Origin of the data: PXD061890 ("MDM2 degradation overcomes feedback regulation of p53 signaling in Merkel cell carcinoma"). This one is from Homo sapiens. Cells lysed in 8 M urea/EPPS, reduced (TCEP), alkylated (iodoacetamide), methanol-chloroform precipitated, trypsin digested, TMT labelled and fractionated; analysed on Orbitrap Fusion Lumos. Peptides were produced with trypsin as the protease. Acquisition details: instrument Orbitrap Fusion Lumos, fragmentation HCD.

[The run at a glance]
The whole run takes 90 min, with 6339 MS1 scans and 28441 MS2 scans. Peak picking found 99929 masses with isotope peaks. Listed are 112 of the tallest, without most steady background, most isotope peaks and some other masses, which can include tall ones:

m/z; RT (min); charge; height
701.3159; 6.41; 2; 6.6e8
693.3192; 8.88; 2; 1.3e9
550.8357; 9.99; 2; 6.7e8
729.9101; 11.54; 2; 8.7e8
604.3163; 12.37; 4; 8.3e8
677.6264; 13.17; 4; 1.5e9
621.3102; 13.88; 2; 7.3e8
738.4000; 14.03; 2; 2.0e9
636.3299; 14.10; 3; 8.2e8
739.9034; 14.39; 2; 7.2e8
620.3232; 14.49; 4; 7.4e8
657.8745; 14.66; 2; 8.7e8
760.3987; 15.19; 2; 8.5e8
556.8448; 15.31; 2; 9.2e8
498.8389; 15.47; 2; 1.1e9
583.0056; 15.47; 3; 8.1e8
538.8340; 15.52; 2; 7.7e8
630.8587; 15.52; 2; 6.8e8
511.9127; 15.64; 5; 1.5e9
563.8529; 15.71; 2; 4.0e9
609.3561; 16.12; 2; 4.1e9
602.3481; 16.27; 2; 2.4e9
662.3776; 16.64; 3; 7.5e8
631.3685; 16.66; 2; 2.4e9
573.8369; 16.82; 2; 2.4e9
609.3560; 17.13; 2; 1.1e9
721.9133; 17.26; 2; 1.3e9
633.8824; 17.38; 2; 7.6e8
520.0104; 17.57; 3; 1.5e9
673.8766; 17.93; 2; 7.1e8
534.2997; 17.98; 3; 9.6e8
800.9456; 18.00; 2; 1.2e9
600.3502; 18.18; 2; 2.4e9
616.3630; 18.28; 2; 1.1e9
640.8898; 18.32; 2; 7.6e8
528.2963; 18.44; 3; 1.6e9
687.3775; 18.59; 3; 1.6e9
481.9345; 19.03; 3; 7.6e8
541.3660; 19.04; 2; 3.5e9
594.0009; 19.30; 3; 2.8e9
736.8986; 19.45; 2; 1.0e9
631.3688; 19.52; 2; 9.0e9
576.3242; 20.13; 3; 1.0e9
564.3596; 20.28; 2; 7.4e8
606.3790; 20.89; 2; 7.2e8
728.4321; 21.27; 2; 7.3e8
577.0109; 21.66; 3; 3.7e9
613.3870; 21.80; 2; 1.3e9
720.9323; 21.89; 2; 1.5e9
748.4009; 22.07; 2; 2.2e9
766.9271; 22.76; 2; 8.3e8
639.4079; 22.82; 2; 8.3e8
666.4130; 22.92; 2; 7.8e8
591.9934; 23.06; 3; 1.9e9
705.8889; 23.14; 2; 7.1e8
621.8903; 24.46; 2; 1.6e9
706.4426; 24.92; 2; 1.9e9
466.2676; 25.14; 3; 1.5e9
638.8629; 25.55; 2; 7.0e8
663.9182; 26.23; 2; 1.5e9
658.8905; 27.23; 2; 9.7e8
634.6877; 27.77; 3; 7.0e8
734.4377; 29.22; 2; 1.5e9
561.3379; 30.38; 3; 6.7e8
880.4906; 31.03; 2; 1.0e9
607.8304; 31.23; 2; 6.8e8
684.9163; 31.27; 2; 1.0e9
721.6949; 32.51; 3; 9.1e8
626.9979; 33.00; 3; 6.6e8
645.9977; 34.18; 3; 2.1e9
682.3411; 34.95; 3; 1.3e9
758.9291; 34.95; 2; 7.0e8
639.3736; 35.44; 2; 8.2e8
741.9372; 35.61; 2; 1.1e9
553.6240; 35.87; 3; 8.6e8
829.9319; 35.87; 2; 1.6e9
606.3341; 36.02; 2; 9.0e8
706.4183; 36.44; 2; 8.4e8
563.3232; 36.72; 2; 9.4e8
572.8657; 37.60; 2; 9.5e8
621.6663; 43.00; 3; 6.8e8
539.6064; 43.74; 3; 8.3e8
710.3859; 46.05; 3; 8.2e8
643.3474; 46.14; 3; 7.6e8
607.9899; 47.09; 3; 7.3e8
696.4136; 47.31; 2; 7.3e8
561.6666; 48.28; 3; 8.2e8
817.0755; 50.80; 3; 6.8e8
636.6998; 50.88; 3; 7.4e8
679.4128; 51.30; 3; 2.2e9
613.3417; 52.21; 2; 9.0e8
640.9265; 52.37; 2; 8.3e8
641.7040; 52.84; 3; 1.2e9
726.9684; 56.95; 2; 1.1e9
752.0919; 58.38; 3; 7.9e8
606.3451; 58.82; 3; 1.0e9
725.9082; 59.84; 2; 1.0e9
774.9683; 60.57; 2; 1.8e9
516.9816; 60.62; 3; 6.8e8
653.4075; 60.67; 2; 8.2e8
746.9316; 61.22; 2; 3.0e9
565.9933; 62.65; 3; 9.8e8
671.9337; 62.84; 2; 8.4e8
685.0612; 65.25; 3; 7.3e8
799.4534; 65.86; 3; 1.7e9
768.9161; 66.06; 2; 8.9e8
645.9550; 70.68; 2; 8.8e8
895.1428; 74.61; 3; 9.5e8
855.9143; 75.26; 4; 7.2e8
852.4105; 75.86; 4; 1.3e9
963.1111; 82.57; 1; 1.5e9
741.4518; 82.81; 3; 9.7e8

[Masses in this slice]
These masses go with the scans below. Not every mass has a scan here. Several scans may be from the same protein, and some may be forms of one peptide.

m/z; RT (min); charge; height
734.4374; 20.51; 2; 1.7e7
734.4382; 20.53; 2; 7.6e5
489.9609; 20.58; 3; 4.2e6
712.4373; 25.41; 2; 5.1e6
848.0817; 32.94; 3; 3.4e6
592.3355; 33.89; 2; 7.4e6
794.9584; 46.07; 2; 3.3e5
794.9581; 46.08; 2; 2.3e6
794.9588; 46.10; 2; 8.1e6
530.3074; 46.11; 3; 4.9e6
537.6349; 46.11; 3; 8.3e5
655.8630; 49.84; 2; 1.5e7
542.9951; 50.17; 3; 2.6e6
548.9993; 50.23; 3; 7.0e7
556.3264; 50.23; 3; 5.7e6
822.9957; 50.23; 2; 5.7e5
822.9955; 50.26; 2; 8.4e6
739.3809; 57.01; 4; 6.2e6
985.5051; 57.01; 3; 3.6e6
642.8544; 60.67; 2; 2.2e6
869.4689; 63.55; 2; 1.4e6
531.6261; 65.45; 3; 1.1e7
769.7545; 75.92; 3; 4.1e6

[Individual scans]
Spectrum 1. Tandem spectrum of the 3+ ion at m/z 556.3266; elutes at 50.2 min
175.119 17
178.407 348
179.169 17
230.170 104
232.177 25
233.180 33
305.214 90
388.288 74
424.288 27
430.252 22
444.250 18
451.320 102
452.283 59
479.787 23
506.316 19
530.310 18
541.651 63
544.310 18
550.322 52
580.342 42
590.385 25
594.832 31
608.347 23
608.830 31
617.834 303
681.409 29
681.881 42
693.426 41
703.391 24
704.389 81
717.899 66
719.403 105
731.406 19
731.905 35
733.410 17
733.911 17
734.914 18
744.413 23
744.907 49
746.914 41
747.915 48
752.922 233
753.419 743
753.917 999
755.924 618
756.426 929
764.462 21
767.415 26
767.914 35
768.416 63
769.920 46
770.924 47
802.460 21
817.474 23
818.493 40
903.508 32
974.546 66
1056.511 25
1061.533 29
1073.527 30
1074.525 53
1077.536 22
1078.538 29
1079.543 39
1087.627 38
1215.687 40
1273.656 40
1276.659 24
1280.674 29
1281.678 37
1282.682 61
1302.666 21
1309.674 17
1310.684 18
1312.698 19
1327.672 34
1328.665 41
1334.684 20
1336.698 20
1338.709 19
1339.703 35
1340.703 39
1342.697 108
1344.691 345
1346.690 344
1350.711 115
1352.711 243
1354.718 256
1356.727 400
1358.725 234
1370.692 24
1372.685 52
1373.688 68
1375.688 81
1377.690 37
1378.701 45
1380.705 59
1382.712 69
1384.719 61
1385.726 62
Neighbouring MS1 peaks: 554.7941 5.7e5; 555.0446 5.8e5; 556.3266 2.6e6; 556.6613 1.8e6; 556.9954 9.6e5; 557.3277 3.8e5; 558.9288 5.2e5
Leading candidate: (tmtpro)-FQIATVTEK(tmtpro) plus a sodium ion in place of a proton (+21.982 Da), site not determined
Confidence: 0.40
Other contenders: none
What each peak is: {"y1": 451.320, "cleaved tag": 305.214, "y6": 974.546, "b1": 452.283, "precursor-H2O+++": 550.322, "b2": 580.342, "b3": 693.426, "y8": 1215.687, "y7": 1087.627, "y5": 903.508, "a1": 424.288, "y3": 703.391, "y8++": 608.347, "b4": 764.462, "y4": 802.460}

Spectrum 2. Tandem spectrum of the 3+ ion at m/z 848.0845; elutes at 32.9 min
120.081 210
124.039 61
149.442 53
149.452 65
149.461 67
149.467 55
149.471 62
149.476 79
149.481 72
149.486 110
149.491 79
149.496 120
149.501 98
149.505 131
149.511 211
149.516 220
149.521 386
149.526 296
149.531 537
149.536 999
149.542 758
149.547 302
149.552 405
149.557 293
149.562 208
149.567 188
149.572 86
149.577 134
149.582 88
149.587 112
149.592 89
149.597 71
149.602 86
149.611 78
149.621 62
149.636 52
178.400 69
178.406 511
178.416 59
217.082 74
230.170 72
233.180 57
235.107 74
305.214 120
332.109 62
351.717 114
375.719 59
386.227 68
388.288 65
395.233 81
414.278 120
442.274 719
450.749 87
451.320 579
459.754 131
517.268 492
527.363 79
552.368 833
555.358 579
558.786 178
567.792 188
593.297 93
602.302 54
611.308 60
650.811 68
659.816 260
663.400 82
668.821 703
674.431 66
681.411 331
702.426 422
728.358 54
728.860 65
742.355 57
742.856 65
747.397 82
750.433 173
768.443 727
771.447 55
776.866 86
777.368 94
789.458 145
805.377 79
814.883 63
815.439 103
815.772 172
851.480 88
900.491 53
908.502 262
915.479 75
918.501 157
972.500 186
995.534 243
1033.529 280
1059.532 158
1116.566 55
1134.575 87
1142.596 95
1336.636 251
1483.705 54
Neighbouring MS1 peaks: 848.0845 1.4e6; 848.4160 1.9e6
Leading candidate: (tmtpro)-HIFSEDTSDFSGM(ox)SETK(tmtpro)
Confidence: 0.99
Other contenders: none
What each peak is: {"y2": 552.368, "y4": 768.443, "b1": 442.274, "b9++": 668.821, "y1": 451.320, "b2": 555.358, "b6++": 517.268, "b3": 702.426, "y3": 681.411, "b6": 1033.529, "y6-CH4SO": 908.502, "b9-H2O++": 659.816, "b9": 1336.636, "y7-CH4SO": 995.534, "imm. F": 120.081, "b7++": 567.792, "y6": 972.500, "b7-H2O++": 558.786, "y4-H2O": 750.433, "y7": 1059.532, "b5": 918.501, "b4": 789.458, "b5++": 459.754, "cleaved tag": 305.214, "a1": 414.278, "b3++": 351.717, "y8-CH4SO": 1142.596, "b11-H2O++ isotope": 777.368, "y5-CH4SO": 851.480, "b5-H2O++": 450.749, "b7": 1134.575, "b11-H2O++": 776.866, "y3-H2O": 663.400, "b4++": 395.233, "a2": 527.363, "b12-H2O++": 805.377, "y5": 915.479, "internal SE": 217.082, "internal FS": 235.107, "b4-H2O++": 386.227, "a3": 674.431, "b10++ isotope": 742.856, "internal SED": 332.109, "b8++": 611.308, "y4-H2O++": 375.719, "b10++": 742.355, "b7-H2O": 1116.566, "b4-H2O": 771.447, "b8-H2O++": 602.302, "b10": 1483.705, "b5-H2O": 900.491}

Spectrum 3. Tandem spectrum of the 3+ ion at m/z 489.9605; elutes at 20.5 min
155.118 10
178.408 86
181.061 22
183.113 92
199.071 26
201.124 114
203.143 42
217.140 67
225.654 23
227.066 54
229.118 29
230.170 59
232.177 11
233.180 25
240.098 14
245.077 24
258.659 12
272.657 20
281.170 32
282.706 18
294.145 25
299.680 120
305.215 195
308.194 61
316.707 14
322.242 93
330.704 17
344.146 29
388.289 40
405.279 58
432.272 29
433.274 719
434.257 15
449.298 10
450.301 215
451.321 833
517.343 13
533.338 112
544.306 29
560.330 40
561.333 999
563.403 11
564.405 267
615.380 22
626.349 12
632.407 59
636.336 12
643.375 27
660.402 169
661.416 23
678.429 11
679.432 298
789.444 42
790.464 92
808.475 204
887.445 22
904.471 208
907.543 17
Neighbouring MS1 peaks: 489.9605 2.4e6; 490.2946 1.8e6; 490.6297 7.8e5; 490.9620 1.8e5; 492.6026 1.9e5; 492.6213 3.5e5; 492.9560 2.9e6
Leading candidate: (tmtpro)-QQVEDLK(tmtpro)
Confidence: 0.99
Other contenders: none
What each peak is: {"b2": 561.333, "y1": 451.321, "b1": 433.274, "y3": 679.432, "y2": 564.405, "b5": 904.471, "y4": 808.475, "cleaved tag": 305.215, "b3": 660.402, "internal VE-CO": 201.124, "a2": 533.338, "y4-H2O": 790.464, "a3": 632.407, "a1": 405.279, "internal ED-H2O": 227.066, "b4": 789.444, "internal VED": 344.146, "internal VE": 229.118, "b2-NH3": 544.306, "b3-NH3": 643.375, "internal ED": 245.077, "y3-H2O": 661.416, "b5-NH3": 887.445, "y2++": 282.706, "y5": 907.543}

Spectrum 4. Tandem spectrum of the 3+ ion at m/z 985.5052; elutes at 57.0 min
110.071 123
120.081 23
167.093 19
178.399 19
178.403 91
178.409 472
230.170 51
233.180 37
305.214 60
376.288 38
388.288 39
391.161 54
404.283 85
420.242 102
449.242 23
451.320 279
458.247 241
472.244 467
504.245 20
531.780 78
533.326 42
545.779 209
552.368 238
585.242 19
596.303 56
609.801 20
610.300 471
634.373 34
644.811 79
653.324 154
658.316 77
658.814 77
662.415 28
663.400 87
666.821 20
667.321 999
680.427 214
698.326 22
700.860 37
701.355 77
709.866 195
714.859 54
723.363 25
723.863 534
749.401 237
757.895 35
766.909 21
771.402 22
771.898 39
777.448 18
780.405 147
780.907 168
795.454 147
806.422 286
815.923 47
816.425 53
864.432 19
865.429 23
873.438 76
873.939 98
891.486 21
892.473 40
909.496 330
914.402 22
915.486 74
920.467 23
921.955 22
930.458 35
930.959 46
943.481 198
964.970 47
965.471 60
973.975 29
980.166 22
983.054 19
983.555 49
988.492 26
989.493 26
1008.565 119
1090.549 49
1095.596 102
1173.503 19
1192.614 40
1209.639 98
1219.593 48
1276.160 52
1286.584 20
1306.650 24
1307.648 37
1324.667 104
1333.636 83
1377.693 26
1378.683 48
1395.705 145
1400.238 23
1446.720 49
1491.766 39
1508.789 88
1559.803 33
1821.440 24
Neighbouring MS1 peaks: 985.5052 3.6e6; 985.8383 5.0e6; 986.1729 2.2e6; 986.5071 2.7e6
Leading candidate: (tmtpro)-DLTDGHFENILADNSVNDQTK(tmtpro)
Confidence: 0.99
Other contenders: none
What each peak is: {"b9++": 667.321, "b10++": 723.863, "b8++": 610.300, "b6++": 472.244, "y5": 909.496, "b5": 806.422, "y1": 451.320, "y2": 552.368, "b4": 749.401, "y3": 680.427, "b7++": 545.779, "b6": 943.481, "b11++ isotope": 780.907, "y4": 795.454, "b11++": 780.405, "y10": 1395.705, "imm. H": 110.071, "y6": 1008.565, "y9": 1324.667, "y7": 1095.596, "b1": 420.242, "b13++ isotope": 873.939, "y8": 1209.639, "y11": 1508.789, "y3-NH3": 663.400, "b9": 1333.636, "b9-NH3++": 658.814, "b9-H2O++": 658.316, "b13++": 873.438, "a6": 915.486, "b15-NH3++": 965.471, "cleaved tag": 305.214, "b10-H2O++": 714.859, "internal FEN": 391.161, "b12++ isotope": 816.425, "b7": 1090.549, "b10": 1446.720, "b8": 1219.593, "y10-NH3": 1378.683, "b15-H2O++": 964.970, "b12++": 815.923, "b14++ isotope": 930.959, "b2": 533.326, "y5-NH3": 892.473, "y8-NH3": 1192.614, "b11-NH3++": 771.898, "y11-NH3": 1491.766, "y9-NH3": 1307.648, "b14++": 930.458, "b3": 634.373, "b11": 1559.803, "b15++": 973.975, "y3-H2O": 662.415, "y10-H2O": 1377.693, "y9-H2O": 1306.650, "imm. F": 120.081, "b11-H2O++": 771.402, "y5-H2O": 891.486, "internal FENI": 504.245, "b13-H2O++": 864.432, "y4-H2O": 777.448}

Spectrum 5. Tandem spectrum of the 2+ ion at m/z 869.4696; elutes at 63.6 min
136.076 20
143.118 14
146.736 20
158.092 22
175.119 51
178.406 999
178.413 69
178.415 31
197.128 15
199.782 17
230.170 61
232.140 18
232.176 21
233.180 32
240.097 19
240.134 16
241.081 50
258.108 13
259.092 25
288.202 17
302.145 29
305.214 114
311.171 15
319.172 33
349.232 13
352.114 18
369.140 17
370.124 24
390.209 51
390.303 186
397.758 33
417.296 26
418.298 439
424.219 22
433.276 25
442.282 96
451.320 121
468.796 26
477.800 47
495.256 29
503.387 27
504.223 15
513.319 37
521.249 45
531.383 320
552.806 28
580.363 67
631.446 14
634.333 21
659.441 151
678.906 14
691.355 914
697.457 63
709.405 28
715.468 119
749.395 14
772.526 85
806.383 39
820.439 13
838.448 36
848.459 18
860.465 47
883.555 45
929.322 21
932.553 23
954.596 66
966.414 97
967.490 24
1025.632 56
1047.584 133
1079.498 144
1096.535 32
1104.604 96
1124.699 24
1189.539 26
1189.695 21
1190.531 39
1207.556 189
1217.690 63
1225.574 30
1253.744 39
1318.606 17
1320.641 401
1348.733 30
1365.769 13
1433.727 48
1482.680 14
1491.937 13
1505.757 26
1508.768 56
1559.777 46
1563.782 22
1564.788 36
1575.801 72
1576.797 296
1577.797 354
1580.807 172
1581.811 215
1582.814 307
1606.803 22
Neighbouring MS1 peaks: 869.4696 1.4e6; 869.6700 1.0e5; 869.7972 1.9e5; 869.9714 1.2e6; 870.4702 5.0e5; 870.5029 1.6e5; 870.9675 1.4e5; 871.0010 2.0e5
Leading candidate: (tmtpro)-IIQLC(cam)DGIMASGR
Confidence: 0.99
Other contenders: none
What each peak is: {"y7": 691.355, "b1": 418.298, "y12": 1320.641, "b2": 531.383, "y11": 1207.556, "a1": 390.303, "b3": 659.441, "y10": 1079.498, "b6": 1047.584, "cleaved tag": 305.214, "y9": 966.414, "b7": 1104.604, "b4": 772.526, "b8": 1217.690, "y1": 175.119, "y4": 390.209, "precursor-H2O++": 860.465, "y5": 521.249, "y8": 806.383, "y11-NH3": 1190.531, "y3": 319.172, "b9": 1348.733, "y3-NH3": 302.145, "a2": 503.387, "y11-H2O": 1189.539, "b5": 932.553, "y1-NH3": 158.092, "a8": 1189.695, "y6": 634.333, "y2": 232.140, "y5-NH3": 504.223, "a3": 631.446}

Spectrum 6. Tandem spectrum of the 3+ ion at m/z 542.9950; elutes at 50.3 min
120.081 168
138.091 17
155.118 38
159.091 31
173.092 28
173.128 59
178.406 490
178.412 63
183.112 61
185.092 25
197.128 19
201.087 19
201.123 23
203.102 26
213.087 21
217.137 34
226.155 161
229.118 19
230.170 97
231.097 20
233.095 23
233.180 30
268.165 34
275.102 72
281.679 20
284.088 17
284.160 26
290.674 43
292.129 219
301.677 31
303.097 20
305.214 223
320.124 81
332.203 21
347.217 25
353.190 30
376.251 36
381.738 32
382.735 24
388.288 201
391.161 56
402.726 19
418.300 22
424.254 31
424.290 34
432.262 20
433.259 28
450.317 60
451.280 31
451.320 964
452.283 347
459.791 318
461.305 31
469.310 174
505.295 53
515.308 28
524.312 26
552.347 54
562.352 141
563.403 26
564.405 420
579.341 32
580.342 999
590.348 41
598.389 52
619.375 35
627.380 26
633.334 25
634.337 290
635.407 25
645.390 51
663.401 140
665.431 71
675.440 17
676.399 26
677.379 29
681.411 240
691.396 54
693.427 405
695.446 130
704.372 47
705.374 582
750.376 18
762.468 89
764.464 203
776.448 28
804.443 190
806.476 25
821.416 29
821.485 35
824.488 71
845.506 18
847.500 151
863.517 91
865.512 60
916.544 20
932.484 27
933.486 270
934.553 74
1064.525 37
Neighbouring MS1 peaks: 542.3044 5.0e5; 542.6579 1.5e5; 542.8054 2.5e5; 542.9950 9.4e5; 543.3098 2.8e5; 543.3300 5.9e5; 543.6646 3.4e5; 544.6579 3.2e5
Leading candidate: (tmtpro)-FQIATVTE(-h2o)K(tmtpro)
Confidence: 0.80
Other contenders: (tmtpro)-FQIATVT(-h2o)EK(tmtpro), probability 0.10
What each peak is, taking the likeliest candidate: {"b2": 580.342, "y1": 451.320, "b3": 693.427, "b1": 452.283, "cleaved tag": 305.214, "b4": 764.464, "imm. F": 120.081, "b5-H2O": 847.500, "y2": 562.352, "y3": 663.401, "y5": 863.517, "y4": 762.468, "y6": 934.553, "a3": 665.431, "internal TV-H2O": 183.112, "b5": 865.512, "internal TV-CO": 173.128, "a2": 552.347, "y3-H2O": 645.390, "a1": 424.290, "y4++": 381.738, "y8-H2O++": 579.341, "internal AT": 173.092, "b3-NH3": 676.399, "internal TE(-h2o)-CO": 185.092, "internal TV": 201.123, "y3++": 332.203, "internal TE(-h2o)": 213.087, "y5++": 432.262, "y2++": 281.679, "y6-H2O": 916.544, "y5-H2O": 845.506}

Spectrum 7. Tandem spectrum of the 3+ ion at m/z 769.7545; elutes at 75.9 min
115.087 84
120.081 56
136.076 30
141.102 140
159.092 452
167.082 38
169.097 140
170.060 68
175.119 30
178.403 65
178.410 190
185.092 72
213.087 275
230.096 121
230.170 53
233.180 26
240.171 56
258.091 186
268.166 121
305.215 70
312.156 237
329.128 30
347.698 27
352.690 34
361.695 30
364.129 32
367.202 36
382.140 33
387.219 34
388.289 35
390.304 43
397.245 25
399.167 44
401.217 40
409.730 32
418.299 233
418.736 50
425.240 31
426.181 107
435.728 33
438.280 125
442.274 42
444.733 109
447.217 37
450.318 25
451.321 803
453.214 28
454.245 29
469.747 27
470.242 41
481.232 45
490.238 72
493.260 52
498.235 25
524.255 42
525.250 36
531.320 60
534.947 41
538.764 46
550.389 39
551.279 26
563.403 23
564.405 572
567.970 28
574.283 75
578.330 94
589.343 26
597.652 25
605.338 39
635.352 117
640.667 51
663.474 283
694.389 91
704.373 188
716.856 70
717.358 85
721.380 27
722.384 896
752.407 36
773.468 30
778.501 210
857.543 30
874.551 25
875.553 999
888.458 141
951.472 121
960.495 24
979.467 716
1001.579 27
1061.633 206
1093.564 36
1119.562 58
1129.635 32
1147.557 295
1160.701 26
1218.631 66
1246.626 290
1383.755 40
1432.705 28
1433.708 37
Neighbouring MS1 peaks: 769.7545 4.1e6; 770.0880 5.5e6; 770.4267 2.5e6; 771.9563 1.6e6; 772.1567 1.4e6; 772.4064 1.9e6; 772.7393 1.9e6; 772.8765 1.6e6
Leading candidate: (tmtpro)-LC(cam)GSPC(cam)PAVWPDVIK(tmtpro)
Confidence: 0.50
Other contenders: (tmtpro)-IC(cam)GSPC(cam)PAVWPDVIK(tmtpro), probability 0.50
What each peak is, taking the likeliest candidate: {"y5": 875.553, "b4": 722.384, "y1": 451.321, "b6": 979.467, "y2": 564.405, "imm. W": 159.092, "b8": 1147.557, "b9": 1246.626, "y3": 663.474, "internal PD": 213.087, "internal PDV": 312.156, "b1": 418.299, "y4": 778.501, "y6": 1061.633, "b4-H2O": 704.373, "internal PC(cam)": 258.091, "internal PA": 169.097, "internal PA-CO": 141.102, "y5++": 438.280, "internal PC(cam)-CO": 230.096, "a6": 951.472, "internal PAV": 268.166, "b3": 635.352, "internal PC(cam)PA": 426.181, "b2": 578.330, "a4": 694.389, "internal SP": 185.092, "cleaved tag": 305.215, "a9": 1218.631, "y6++": 531.320, "a8": 1119.562, "internal WPD": 399.167, "a1": 390.304, "internal SP-H2O": 167.082, "b10 isotope": 1433.708, "internal PC(cam)PAV": 525.250, "internal PDVI": 425.240, "y5-H2O": 857.543, "internal C(cam)PA": 329.128, "internal PAVW": 454.245, "b10": 1432.705, "y7": 1160.701, "internal VWPD": 498.235}

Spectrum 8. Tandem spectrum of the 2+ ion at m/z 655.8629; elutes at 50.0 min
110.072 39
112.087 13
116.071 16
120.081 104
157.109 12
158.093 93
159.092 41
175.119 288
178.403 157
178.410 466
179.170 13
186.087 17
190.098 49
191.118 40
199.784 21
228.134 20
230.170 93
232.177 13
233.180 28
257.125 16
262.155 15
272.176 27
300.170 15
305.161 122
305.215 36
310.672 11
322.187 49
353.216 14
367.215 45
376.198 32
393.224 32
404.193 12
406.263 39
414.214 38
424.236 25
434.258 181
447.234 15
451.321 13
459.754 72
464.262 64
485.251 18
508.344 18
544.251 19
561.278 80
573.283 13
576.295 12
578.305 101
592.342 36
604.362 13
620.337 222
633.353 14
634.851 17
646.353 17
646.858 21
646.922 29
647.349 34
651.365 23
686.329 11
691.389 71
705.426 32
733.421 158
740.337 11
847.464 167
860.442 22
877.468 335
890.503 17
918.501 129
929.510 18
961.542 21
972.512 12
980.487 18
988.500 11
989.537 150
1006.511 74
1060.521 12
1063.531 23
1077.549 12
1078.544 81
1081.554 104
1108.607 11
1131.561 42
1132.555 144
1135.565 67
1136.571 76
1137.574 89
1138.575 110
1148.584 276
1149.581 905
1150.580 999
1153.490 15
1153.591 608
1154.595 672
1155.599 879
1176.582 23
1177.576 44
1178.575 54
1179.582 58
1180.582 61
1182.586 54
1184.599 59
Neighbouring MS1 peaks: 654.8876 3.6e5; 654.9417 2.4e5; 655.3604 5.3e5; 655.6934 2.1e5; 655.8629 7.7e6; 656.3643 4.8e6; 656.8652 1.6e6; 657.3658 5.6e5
Leading candidate: (tmtpro)-EWINAAFR
Confidence: 0.99
Other contenders: none
What each peak is: {"y7": 877.468, "y1": 175.119, "b2": 620.337, "b1": 434.258, "b4": 847.464, "b3": 733.421, "b6": 989.537, "b5": 918.501, "y2-NH3": 305.161, "imm. F": 120.081, "y5": 578.305, "y1-NH3": 158.093, "y5-NH3": 561.278, "y6": 691.389, "y4": 464.262, "y2": 322.187, "imm. W": 159.092, "a1": 406.263, "internal WIN": 414.214, "cleaved tag": 305.215, "a2": 592.342, "precursor-NH3++": 647.349, "y3-NH3": 376.198, "a3": 705.426, "y3": 393.224, "y7-NH3": 860.442, "precursor-H2O++": 646.858, "a6": 961.542, "internal WINA": 485.251, "a5": 890.503, "internal NAA": 257.125, "y4-NH3": 447.234, "imm. R-NH3": 112.087, "internal NAAF": 404.193, "y1-H2O": 157.109, "b6-NH3": 972.512}

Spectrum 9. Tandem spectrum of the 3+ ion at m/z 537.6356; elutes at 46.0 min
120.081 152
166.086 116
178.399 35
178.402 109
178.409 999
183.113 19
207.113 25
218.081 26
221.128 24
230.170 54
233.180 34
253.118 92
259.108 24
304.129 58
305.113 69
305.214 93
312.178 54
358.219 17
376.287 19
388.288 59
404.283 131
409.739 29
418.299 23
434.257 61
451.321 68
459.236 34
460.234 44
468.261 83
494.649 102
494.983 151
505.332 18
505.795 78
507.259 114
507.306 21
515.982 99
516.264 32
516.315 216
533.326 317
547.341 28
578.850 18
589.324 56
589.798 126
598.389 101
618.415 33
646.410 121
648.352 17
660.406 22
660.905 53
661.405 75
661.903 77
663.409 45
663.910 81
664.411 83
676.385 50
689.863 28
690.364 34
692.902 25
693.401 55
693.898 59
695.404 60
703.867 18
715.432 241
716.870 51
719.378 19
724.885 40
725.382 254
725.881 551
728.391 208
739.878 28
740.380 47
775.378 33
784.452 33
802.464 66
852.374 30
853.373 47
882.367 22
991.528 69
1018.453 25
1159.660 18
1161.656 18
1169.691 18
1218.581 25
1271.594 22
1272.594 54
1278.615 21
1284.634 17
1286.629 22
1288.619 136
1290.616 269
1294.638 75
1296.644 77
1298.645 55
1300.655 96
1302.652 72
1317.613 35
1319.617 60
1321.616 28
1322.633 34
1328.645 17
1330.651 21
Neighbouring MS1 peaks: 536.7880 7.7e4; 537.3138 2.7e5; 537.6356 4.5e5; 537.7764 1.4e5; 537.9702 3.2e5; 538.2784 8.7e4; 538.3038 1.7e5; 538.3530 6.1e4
Leading candidate: (tmtpro)-ELETVDFK(tmtpro) with a sodium ion in place of a proton (+21.982 Da) (unlocalised)
Confidence: 0.40
Other contenders: none
What each peak is: {"imm. F": 120.081, "y2": 598.389, "cleaved tag": 305.214, "y5++": 468.261, "y1": 451.321, "b1": 434.257, "y7++": 589.324, "b3": 676.385, "b2": 547.341}

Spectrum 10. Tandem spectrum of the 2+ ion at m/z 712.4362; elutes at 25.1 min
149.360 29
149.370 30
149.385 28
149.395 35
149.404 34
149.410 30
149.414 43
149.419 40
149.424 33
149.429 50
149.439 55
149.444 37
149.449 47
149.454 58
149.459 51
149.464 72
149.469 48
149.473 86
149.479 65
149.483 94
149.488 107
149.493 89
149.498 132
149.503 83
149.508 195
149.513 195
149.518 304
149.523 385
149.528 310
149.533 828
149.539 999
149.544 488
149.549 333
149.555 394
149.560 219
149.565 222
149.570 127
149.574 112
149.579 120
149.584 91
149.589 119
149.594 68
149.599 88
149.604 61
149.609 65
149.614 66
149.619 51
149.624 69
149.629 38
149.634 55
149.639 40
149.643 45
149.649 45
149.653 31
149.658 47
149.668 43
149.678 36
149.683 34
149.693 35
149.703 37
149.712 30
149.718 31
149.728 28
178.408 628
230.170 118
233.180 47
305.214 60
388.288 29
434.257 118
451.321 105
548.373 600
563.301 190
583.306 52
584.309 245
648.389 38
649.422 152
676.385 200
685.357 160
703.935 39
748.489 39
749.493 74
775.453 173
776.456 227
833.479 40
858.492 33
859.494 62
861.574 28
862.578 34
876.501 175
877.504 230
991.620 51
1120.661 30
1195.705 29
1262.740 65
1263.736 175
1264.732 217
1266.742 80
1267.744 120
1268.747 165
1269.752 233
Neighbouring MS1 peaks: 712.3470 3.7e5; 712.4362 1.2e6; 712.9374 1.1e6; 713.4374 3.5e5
Leading candidate: (tmtpro)-EEIVTPK(tmtpro)
Confidence: 0.90
Other contenders: none
What each peak is: {"y2": 548.373, "b3": 676.385, "b2": 563.301, "b5": 876.501, "b4": 775.453, "y3": 649.422, "b1": 434.257, "y1": 451.321, "cleaved tag": 305.214, "y4": 748.489, "a3": 648.389, "b5-H2O": 858.492, "y5": 861.574}

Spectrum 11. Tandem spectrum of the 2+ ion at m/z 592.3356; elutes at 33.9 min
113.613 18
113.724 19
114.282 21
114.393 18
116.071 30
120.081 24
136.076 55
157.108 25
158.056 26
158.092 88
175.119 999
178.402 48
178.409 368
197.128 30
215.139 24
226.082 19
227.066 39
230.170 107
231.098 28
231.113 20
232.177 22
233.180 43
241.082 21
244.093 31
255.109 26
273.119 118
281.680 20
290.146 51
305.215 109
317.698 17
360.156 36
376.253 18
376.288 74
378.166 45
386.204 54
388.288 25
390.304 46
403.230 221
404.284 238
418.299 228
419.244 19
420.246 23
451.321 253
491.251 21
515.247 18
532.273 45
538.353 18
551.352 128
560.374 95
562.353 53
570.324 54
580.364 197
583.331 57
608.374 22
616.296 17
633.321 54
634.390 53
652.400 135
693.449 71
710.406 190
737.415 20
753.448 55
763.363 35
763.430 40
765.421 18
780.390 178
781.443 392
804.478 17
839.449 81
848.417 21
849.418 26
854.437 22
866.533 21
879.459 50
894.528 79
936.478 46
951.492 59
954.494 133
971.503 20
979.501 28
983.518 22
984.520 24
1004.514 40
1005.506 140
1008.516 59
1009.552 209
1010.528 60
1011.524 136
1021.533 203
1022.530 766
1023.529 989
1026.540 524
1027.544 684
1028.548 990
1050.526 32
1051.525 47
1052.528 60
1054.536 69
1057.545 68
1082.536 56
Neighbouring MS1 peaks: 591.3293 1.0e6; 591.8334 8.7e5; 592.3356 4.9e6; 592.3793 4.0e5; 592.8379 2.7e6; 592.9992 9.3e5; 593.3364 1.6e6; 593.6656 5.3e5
Leading candidate: (tmtpro)-VFTEIDR
Confidence: 0.99
Other contenders: none
What each peak is: {"y1": 175.119, "b4": 781.443, "b1": 404.284, "y3": 403.230, "b6": 1009.552, "y6": 780.390, "b3": 652.400, "b2": 551.352, "y2-NH3": 273.119, "cleaved tag": 305.215, "y1-NH3": 158.092, "b5": 894.528, "a1": 376.288, "precursor-H2O++": 583.331, "a4": 753.448, "y5": 633.321, "y3-NH3": 386.204, "b3-H2O": 634.390, "y2": 290.146, "y4": 532.273, "internal FTE": 378.166, "b4-H2O": 763.430, "internal FTE-H2O": 360.156, "y6-NH3": 763.363, "y1-H2O": 157.108, "imm. F": 120.081, "a5": 866.533, "internal FTEI": 491.251, "y4-NH3": 515.247, "y5-NH3": 616.296}

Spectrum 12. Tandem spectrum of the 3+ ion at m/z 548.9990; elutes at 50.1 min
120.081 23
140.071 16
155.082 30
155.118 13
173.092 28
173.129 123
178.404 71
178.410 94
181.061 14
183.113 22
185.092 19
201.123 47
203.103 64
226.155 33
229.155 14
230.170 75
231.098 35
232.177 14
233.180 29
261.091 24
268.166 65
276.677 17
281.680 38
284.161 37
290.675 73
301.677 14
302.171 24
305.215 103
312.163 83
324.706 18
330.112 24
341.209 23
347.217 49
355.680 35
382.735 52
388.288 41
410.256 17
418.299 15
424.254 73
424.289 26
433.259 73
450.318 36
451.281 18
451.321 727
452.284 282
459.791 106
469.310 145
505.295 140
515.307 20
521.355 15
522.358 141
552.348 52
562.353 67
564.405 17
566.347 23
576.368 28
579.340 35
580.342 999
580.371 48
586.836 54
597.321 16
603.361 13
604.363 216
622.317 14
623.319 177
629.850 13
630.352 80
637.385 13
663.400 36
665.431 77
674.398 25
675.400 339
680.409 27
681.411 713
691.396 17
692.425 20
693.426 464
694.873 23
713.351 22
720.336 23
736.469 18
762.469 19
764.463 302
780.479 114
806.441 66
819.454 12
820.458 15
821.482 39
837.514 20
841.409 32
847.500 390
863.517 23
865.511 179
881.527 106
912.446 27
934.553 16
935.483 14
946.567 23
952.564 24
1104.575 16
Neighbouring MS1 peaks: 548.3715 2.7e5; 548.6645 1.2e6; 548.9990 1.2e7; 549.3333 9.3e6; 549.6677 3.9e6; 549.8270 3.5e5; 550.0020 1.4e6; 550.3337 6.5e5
Leading candidate: (tmtpro)-FQIATVTEK(tmtpro)
Confidence: 0.99
Other contenders: none
What each peak is: {"b2": 580.342, "y1": 451.321, "y3": 681.411, "b3": 693.426, "b5-H2O": 847.500, "b4": 764.463, "b1": 452.284, "b5": 865.511, "internal TV-CO": 173.129, "y4": 780.479, "y5": 881.527, "cleaved tag": 305.215, "a3": 665.431, "y2-H2O": 562.353, "internal TE-CO": 203.103, "a2": 552.348, "internal TV": 201.123, "y2-H2O++": 281.680, "internal TVT-H2O": 284.161, "y3-H2O": 663.400, "internal TE": 231.098, "internal AT-H2O": 155.082, "internal AT": 173.092, "a1": 424.289, "internal TVT": 302.171, "y6": 952.564, "y3++": 341.209, "imm. F": 120.081, "y5-H2O": 863.517, "b6-H2O": 946.567, "internal TV-H2O": 183.113, "a5": 837.514, "y4-H2O": 762.469, "a4": 736.469, "y6-H2O": 934.553}

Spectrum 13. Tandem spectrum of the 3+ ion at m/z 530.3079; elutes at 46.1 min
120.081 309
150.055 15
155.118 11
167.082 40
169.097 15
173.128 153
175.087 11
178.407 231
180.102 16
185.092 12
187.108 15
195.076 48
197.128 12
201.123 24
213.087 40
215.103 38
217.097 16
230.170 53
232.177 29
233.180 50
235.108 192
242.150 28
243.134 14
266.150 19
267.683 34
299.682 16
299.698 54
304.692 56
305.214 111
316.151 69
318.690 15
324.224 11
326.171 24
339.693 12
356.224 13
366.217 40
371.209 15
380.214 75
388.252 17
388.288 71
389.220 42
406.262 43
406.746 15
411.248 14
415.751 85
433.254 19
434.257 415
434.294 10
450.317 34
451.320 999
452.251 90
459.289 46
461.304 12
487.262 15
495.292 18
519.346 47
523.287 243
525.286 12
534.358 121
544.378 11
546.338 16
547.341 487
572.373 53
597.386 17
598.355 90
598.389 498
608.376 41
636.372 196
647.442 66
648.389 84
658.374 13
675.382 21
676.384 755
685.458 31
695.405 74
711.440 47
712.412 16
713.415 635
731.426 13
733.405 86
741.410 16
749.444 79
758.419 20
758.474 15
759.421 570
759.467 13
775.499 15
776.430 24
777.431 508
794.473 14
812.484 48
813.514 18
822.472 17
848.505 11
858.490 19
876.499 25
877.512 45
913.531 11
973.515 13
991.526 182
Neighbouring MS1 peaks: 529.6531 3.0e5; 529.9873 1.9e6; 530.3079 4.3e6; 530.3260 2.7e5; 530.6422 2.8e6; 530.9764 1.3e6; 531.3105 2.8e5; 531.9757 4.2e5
Leading candidate: (tmtpro)-ELETVDFK(tmtpro)
Confidence: 0.99
Other contenders: none
What each peak is: {"y1": 451.320, "b3": 676.384, "y3": 713.415, "b4-H2O": 759.421, "b4": 777.431, "y2": 598.389, "b2": 547.341, "b1": 434.257, "imm. F": 120.081, "b6": 991.526, "internal TV-CO": 173.128, "cleaved tag": 305.214, "a3": 648.389, "y3-H2O": 695.405, "internal TVD": 316.151, "y2++": 299.698, "y4": 812.484, "a2": 519.346, "a1": 406.262, "internal VD": 215.103, "b5": 876.499, "internal TV": 201.123, "b5-H2O": 858.490, "y4++": 406.746, "internal VD-CO": 187.108, "internal LE": 243.134, "y4-H2O": 794.473, "b3-H2O": 658.374, "b6-H2O": 973.515, "y5": 913.531, "a5": 848.505, "y1-NH3": 434.294}

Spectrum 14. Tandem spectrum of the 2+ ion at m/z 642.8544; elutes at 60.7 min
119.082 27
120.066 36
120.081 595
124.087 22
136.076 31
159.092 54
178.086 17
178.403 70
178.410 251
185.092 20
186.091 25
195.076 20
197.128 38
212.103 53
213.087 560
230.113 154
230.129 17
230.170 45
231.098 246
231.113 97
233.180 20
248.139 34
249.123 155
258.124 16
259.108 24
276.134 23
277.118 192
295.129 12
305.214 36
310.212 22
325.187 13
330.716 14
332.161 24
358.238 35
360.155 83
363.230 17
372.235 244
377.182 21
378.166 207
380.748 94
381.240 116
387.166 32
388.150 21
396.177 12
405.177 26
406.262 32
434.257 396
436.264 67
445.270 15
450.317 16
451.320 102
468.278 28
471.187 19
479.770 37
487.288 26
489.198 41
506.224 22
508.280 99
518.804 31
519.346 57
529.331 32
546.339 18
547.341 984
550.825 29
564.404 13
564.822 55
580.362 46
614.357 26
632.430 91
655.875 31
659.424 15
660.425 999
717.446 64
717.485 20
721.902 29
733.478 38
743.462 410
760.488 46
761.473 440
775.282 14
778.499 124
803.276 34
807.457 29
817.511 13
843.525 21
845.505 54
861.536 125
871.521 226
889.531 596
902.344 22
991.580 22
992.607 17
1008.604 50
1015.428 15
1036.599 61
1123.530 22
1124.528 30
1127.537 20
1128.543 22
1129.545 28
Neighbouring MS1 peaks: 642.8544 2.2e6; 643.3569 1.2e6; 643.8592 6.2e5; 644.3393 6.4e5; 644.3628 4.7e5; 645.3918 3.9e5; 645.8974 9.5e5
Leading candidate: (tmtpro)-ELLTQFET
Confidence: 0.99
Other contenders: none
What each peak is: {"b3": 660.425, "b2": 547.341, "b5": 889.531, "imm. F": 120.081, "b4": 761.473, "b4-H2O": 743.462, "b1": 434.257, "y2-H2O": 231.098, "b5-H2O": 871.521, "y3-H2O": 378.166, "internal FE": 277.118, "internal FE-CO": 249.123, "internal TQ": 230.113, "a5": 861.536, "a3": 632.430, "b6": 1036.599, "a2": 519.346, "internal TQ-H2O": 212.103, "a6": 1008.604, "a4": 733.478, "cleaved tag": 305.214, "y1": 120.066, "internal QF-CO": 248.139, "a1": 406.262, "internal QFE-H2O": 387.166, "b2-H2O": 529.331, "internal QFE": 405.177, "internal FE-H2O": 259.108, "internal QF": 276.134, "y4-H2O": 506.224, "internal TQF": 377.182, "y3": 396.177}

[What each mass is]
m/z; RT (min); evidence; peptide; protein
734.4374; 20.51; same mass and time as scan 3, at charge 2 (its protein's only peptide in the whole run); (tmtpro)-QQVEDLK(tmtpro); USF1 (rests on one peptide)
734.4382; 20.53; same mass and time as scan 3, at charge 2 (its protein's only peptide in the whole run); (tmtpro)-QQVEDLK(tmtpro); USF1 (rests on one peptide)
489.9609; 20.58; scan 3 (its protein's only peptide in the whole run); (tmtpro)-QQVEDLK(tmtpro); USF1 (rests on one peptide)
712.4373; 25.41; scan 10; (tmtpro)-EEIVTPK(tmtpro); CDK12
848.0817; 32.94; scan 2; (tmtpro)-HIFSEDTSDFSGM(ox)SETK(tmtpro); SERPINB5
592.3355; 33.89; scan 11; (tmtpro)-VFTEIDR; COG7
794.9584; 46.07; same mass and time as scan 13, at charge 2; (tmtpro)-ELETVDFK(tmtpro); SERPINB5
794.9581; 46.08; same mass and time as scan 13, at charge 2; (tmtpro)-ELETVDFK(tmtpro); SERPINB5
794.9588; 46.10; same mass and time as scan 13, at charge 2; (tmtpro)-ELETVDFK(tmtpro); SERPINB5
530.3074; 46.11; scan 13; (tmtpro)-ELETVDFK(tmtpro); SERPINB5
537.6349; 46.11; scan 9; (tmtpro)-ELETVDFK(tmtpro) plus a sodium ion in place of a proton (+21.982 Da), site not determined (only a guess); SERPINB5, if the peptide is right
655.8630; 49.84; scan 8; (tmtpro)-EWINAAFR; COG7
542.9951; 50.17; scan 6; (tmtpro)-FQIATVTE(-h2o)K(tmtpro) (site uncertain); PSMB4
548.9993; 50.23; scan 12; (tmtpro)-FQIATVTEK(tmtpro); PSMB4
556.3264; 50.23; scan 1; (tmtpro)-FQIATVTEK(tmtpro) + a sodium ion in place of a proton (+21.982 Da) (site open) (only a guess); PSMB4, if the peptide is right
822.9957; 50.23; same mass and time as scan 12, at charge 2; (tmtpro)-FQIATVTEK(tmtpro); PSMB4
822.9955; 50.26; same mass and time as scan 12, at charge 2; (tmtpro)-FQIATVTEK(tmtpro); PSMB4
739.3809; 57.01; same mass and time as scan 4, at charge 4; (tmtpro)-DLTDGHFENILADNSVNDQTK(tmtpro); SERPINB5
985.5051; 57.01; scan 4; (tmtpro)-DLTDGHFENILADNSVNDQTK(tmtpro); SERPINB5
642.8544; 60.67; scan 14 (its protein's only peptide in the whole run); (tmtpro)-ELLTQFET; PWWP2B (rests on one peptide)
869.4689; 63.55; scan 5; (tmtpro)-IIQLC(cam)DGIMASGR; HTT
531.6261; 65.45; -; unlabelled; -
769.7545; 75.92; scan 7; (tmtpro)-LC(cam)GSPC(cam)PAVWPDVIK(tmtpro) (I or L uncertain); CDK12 (or a close relative)

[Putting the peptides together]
- Scans 2, 4 and 13: 3 peptides of Serpin B5 (SERPINB5, P36952). These scans cover residues 115-122, 138-158 and 295-311 of its 375 residues. Scan 9 may belong here too.
- Scans 7 and 10: 2 peptides of Cyclin-dependent kinase 12 (CDK12, Q9NYV4). These scans cover residues 510-516 and 951-965 of its 1490 residues. 1 of the peptides could also come from a close relative.
- Scans 8 and 11: 2 peptides of Conserved oligomeric Golgi complex subunit 7 (COG7, P83436). These scans cover residues 15-22 and 210-216 of its 770 residues.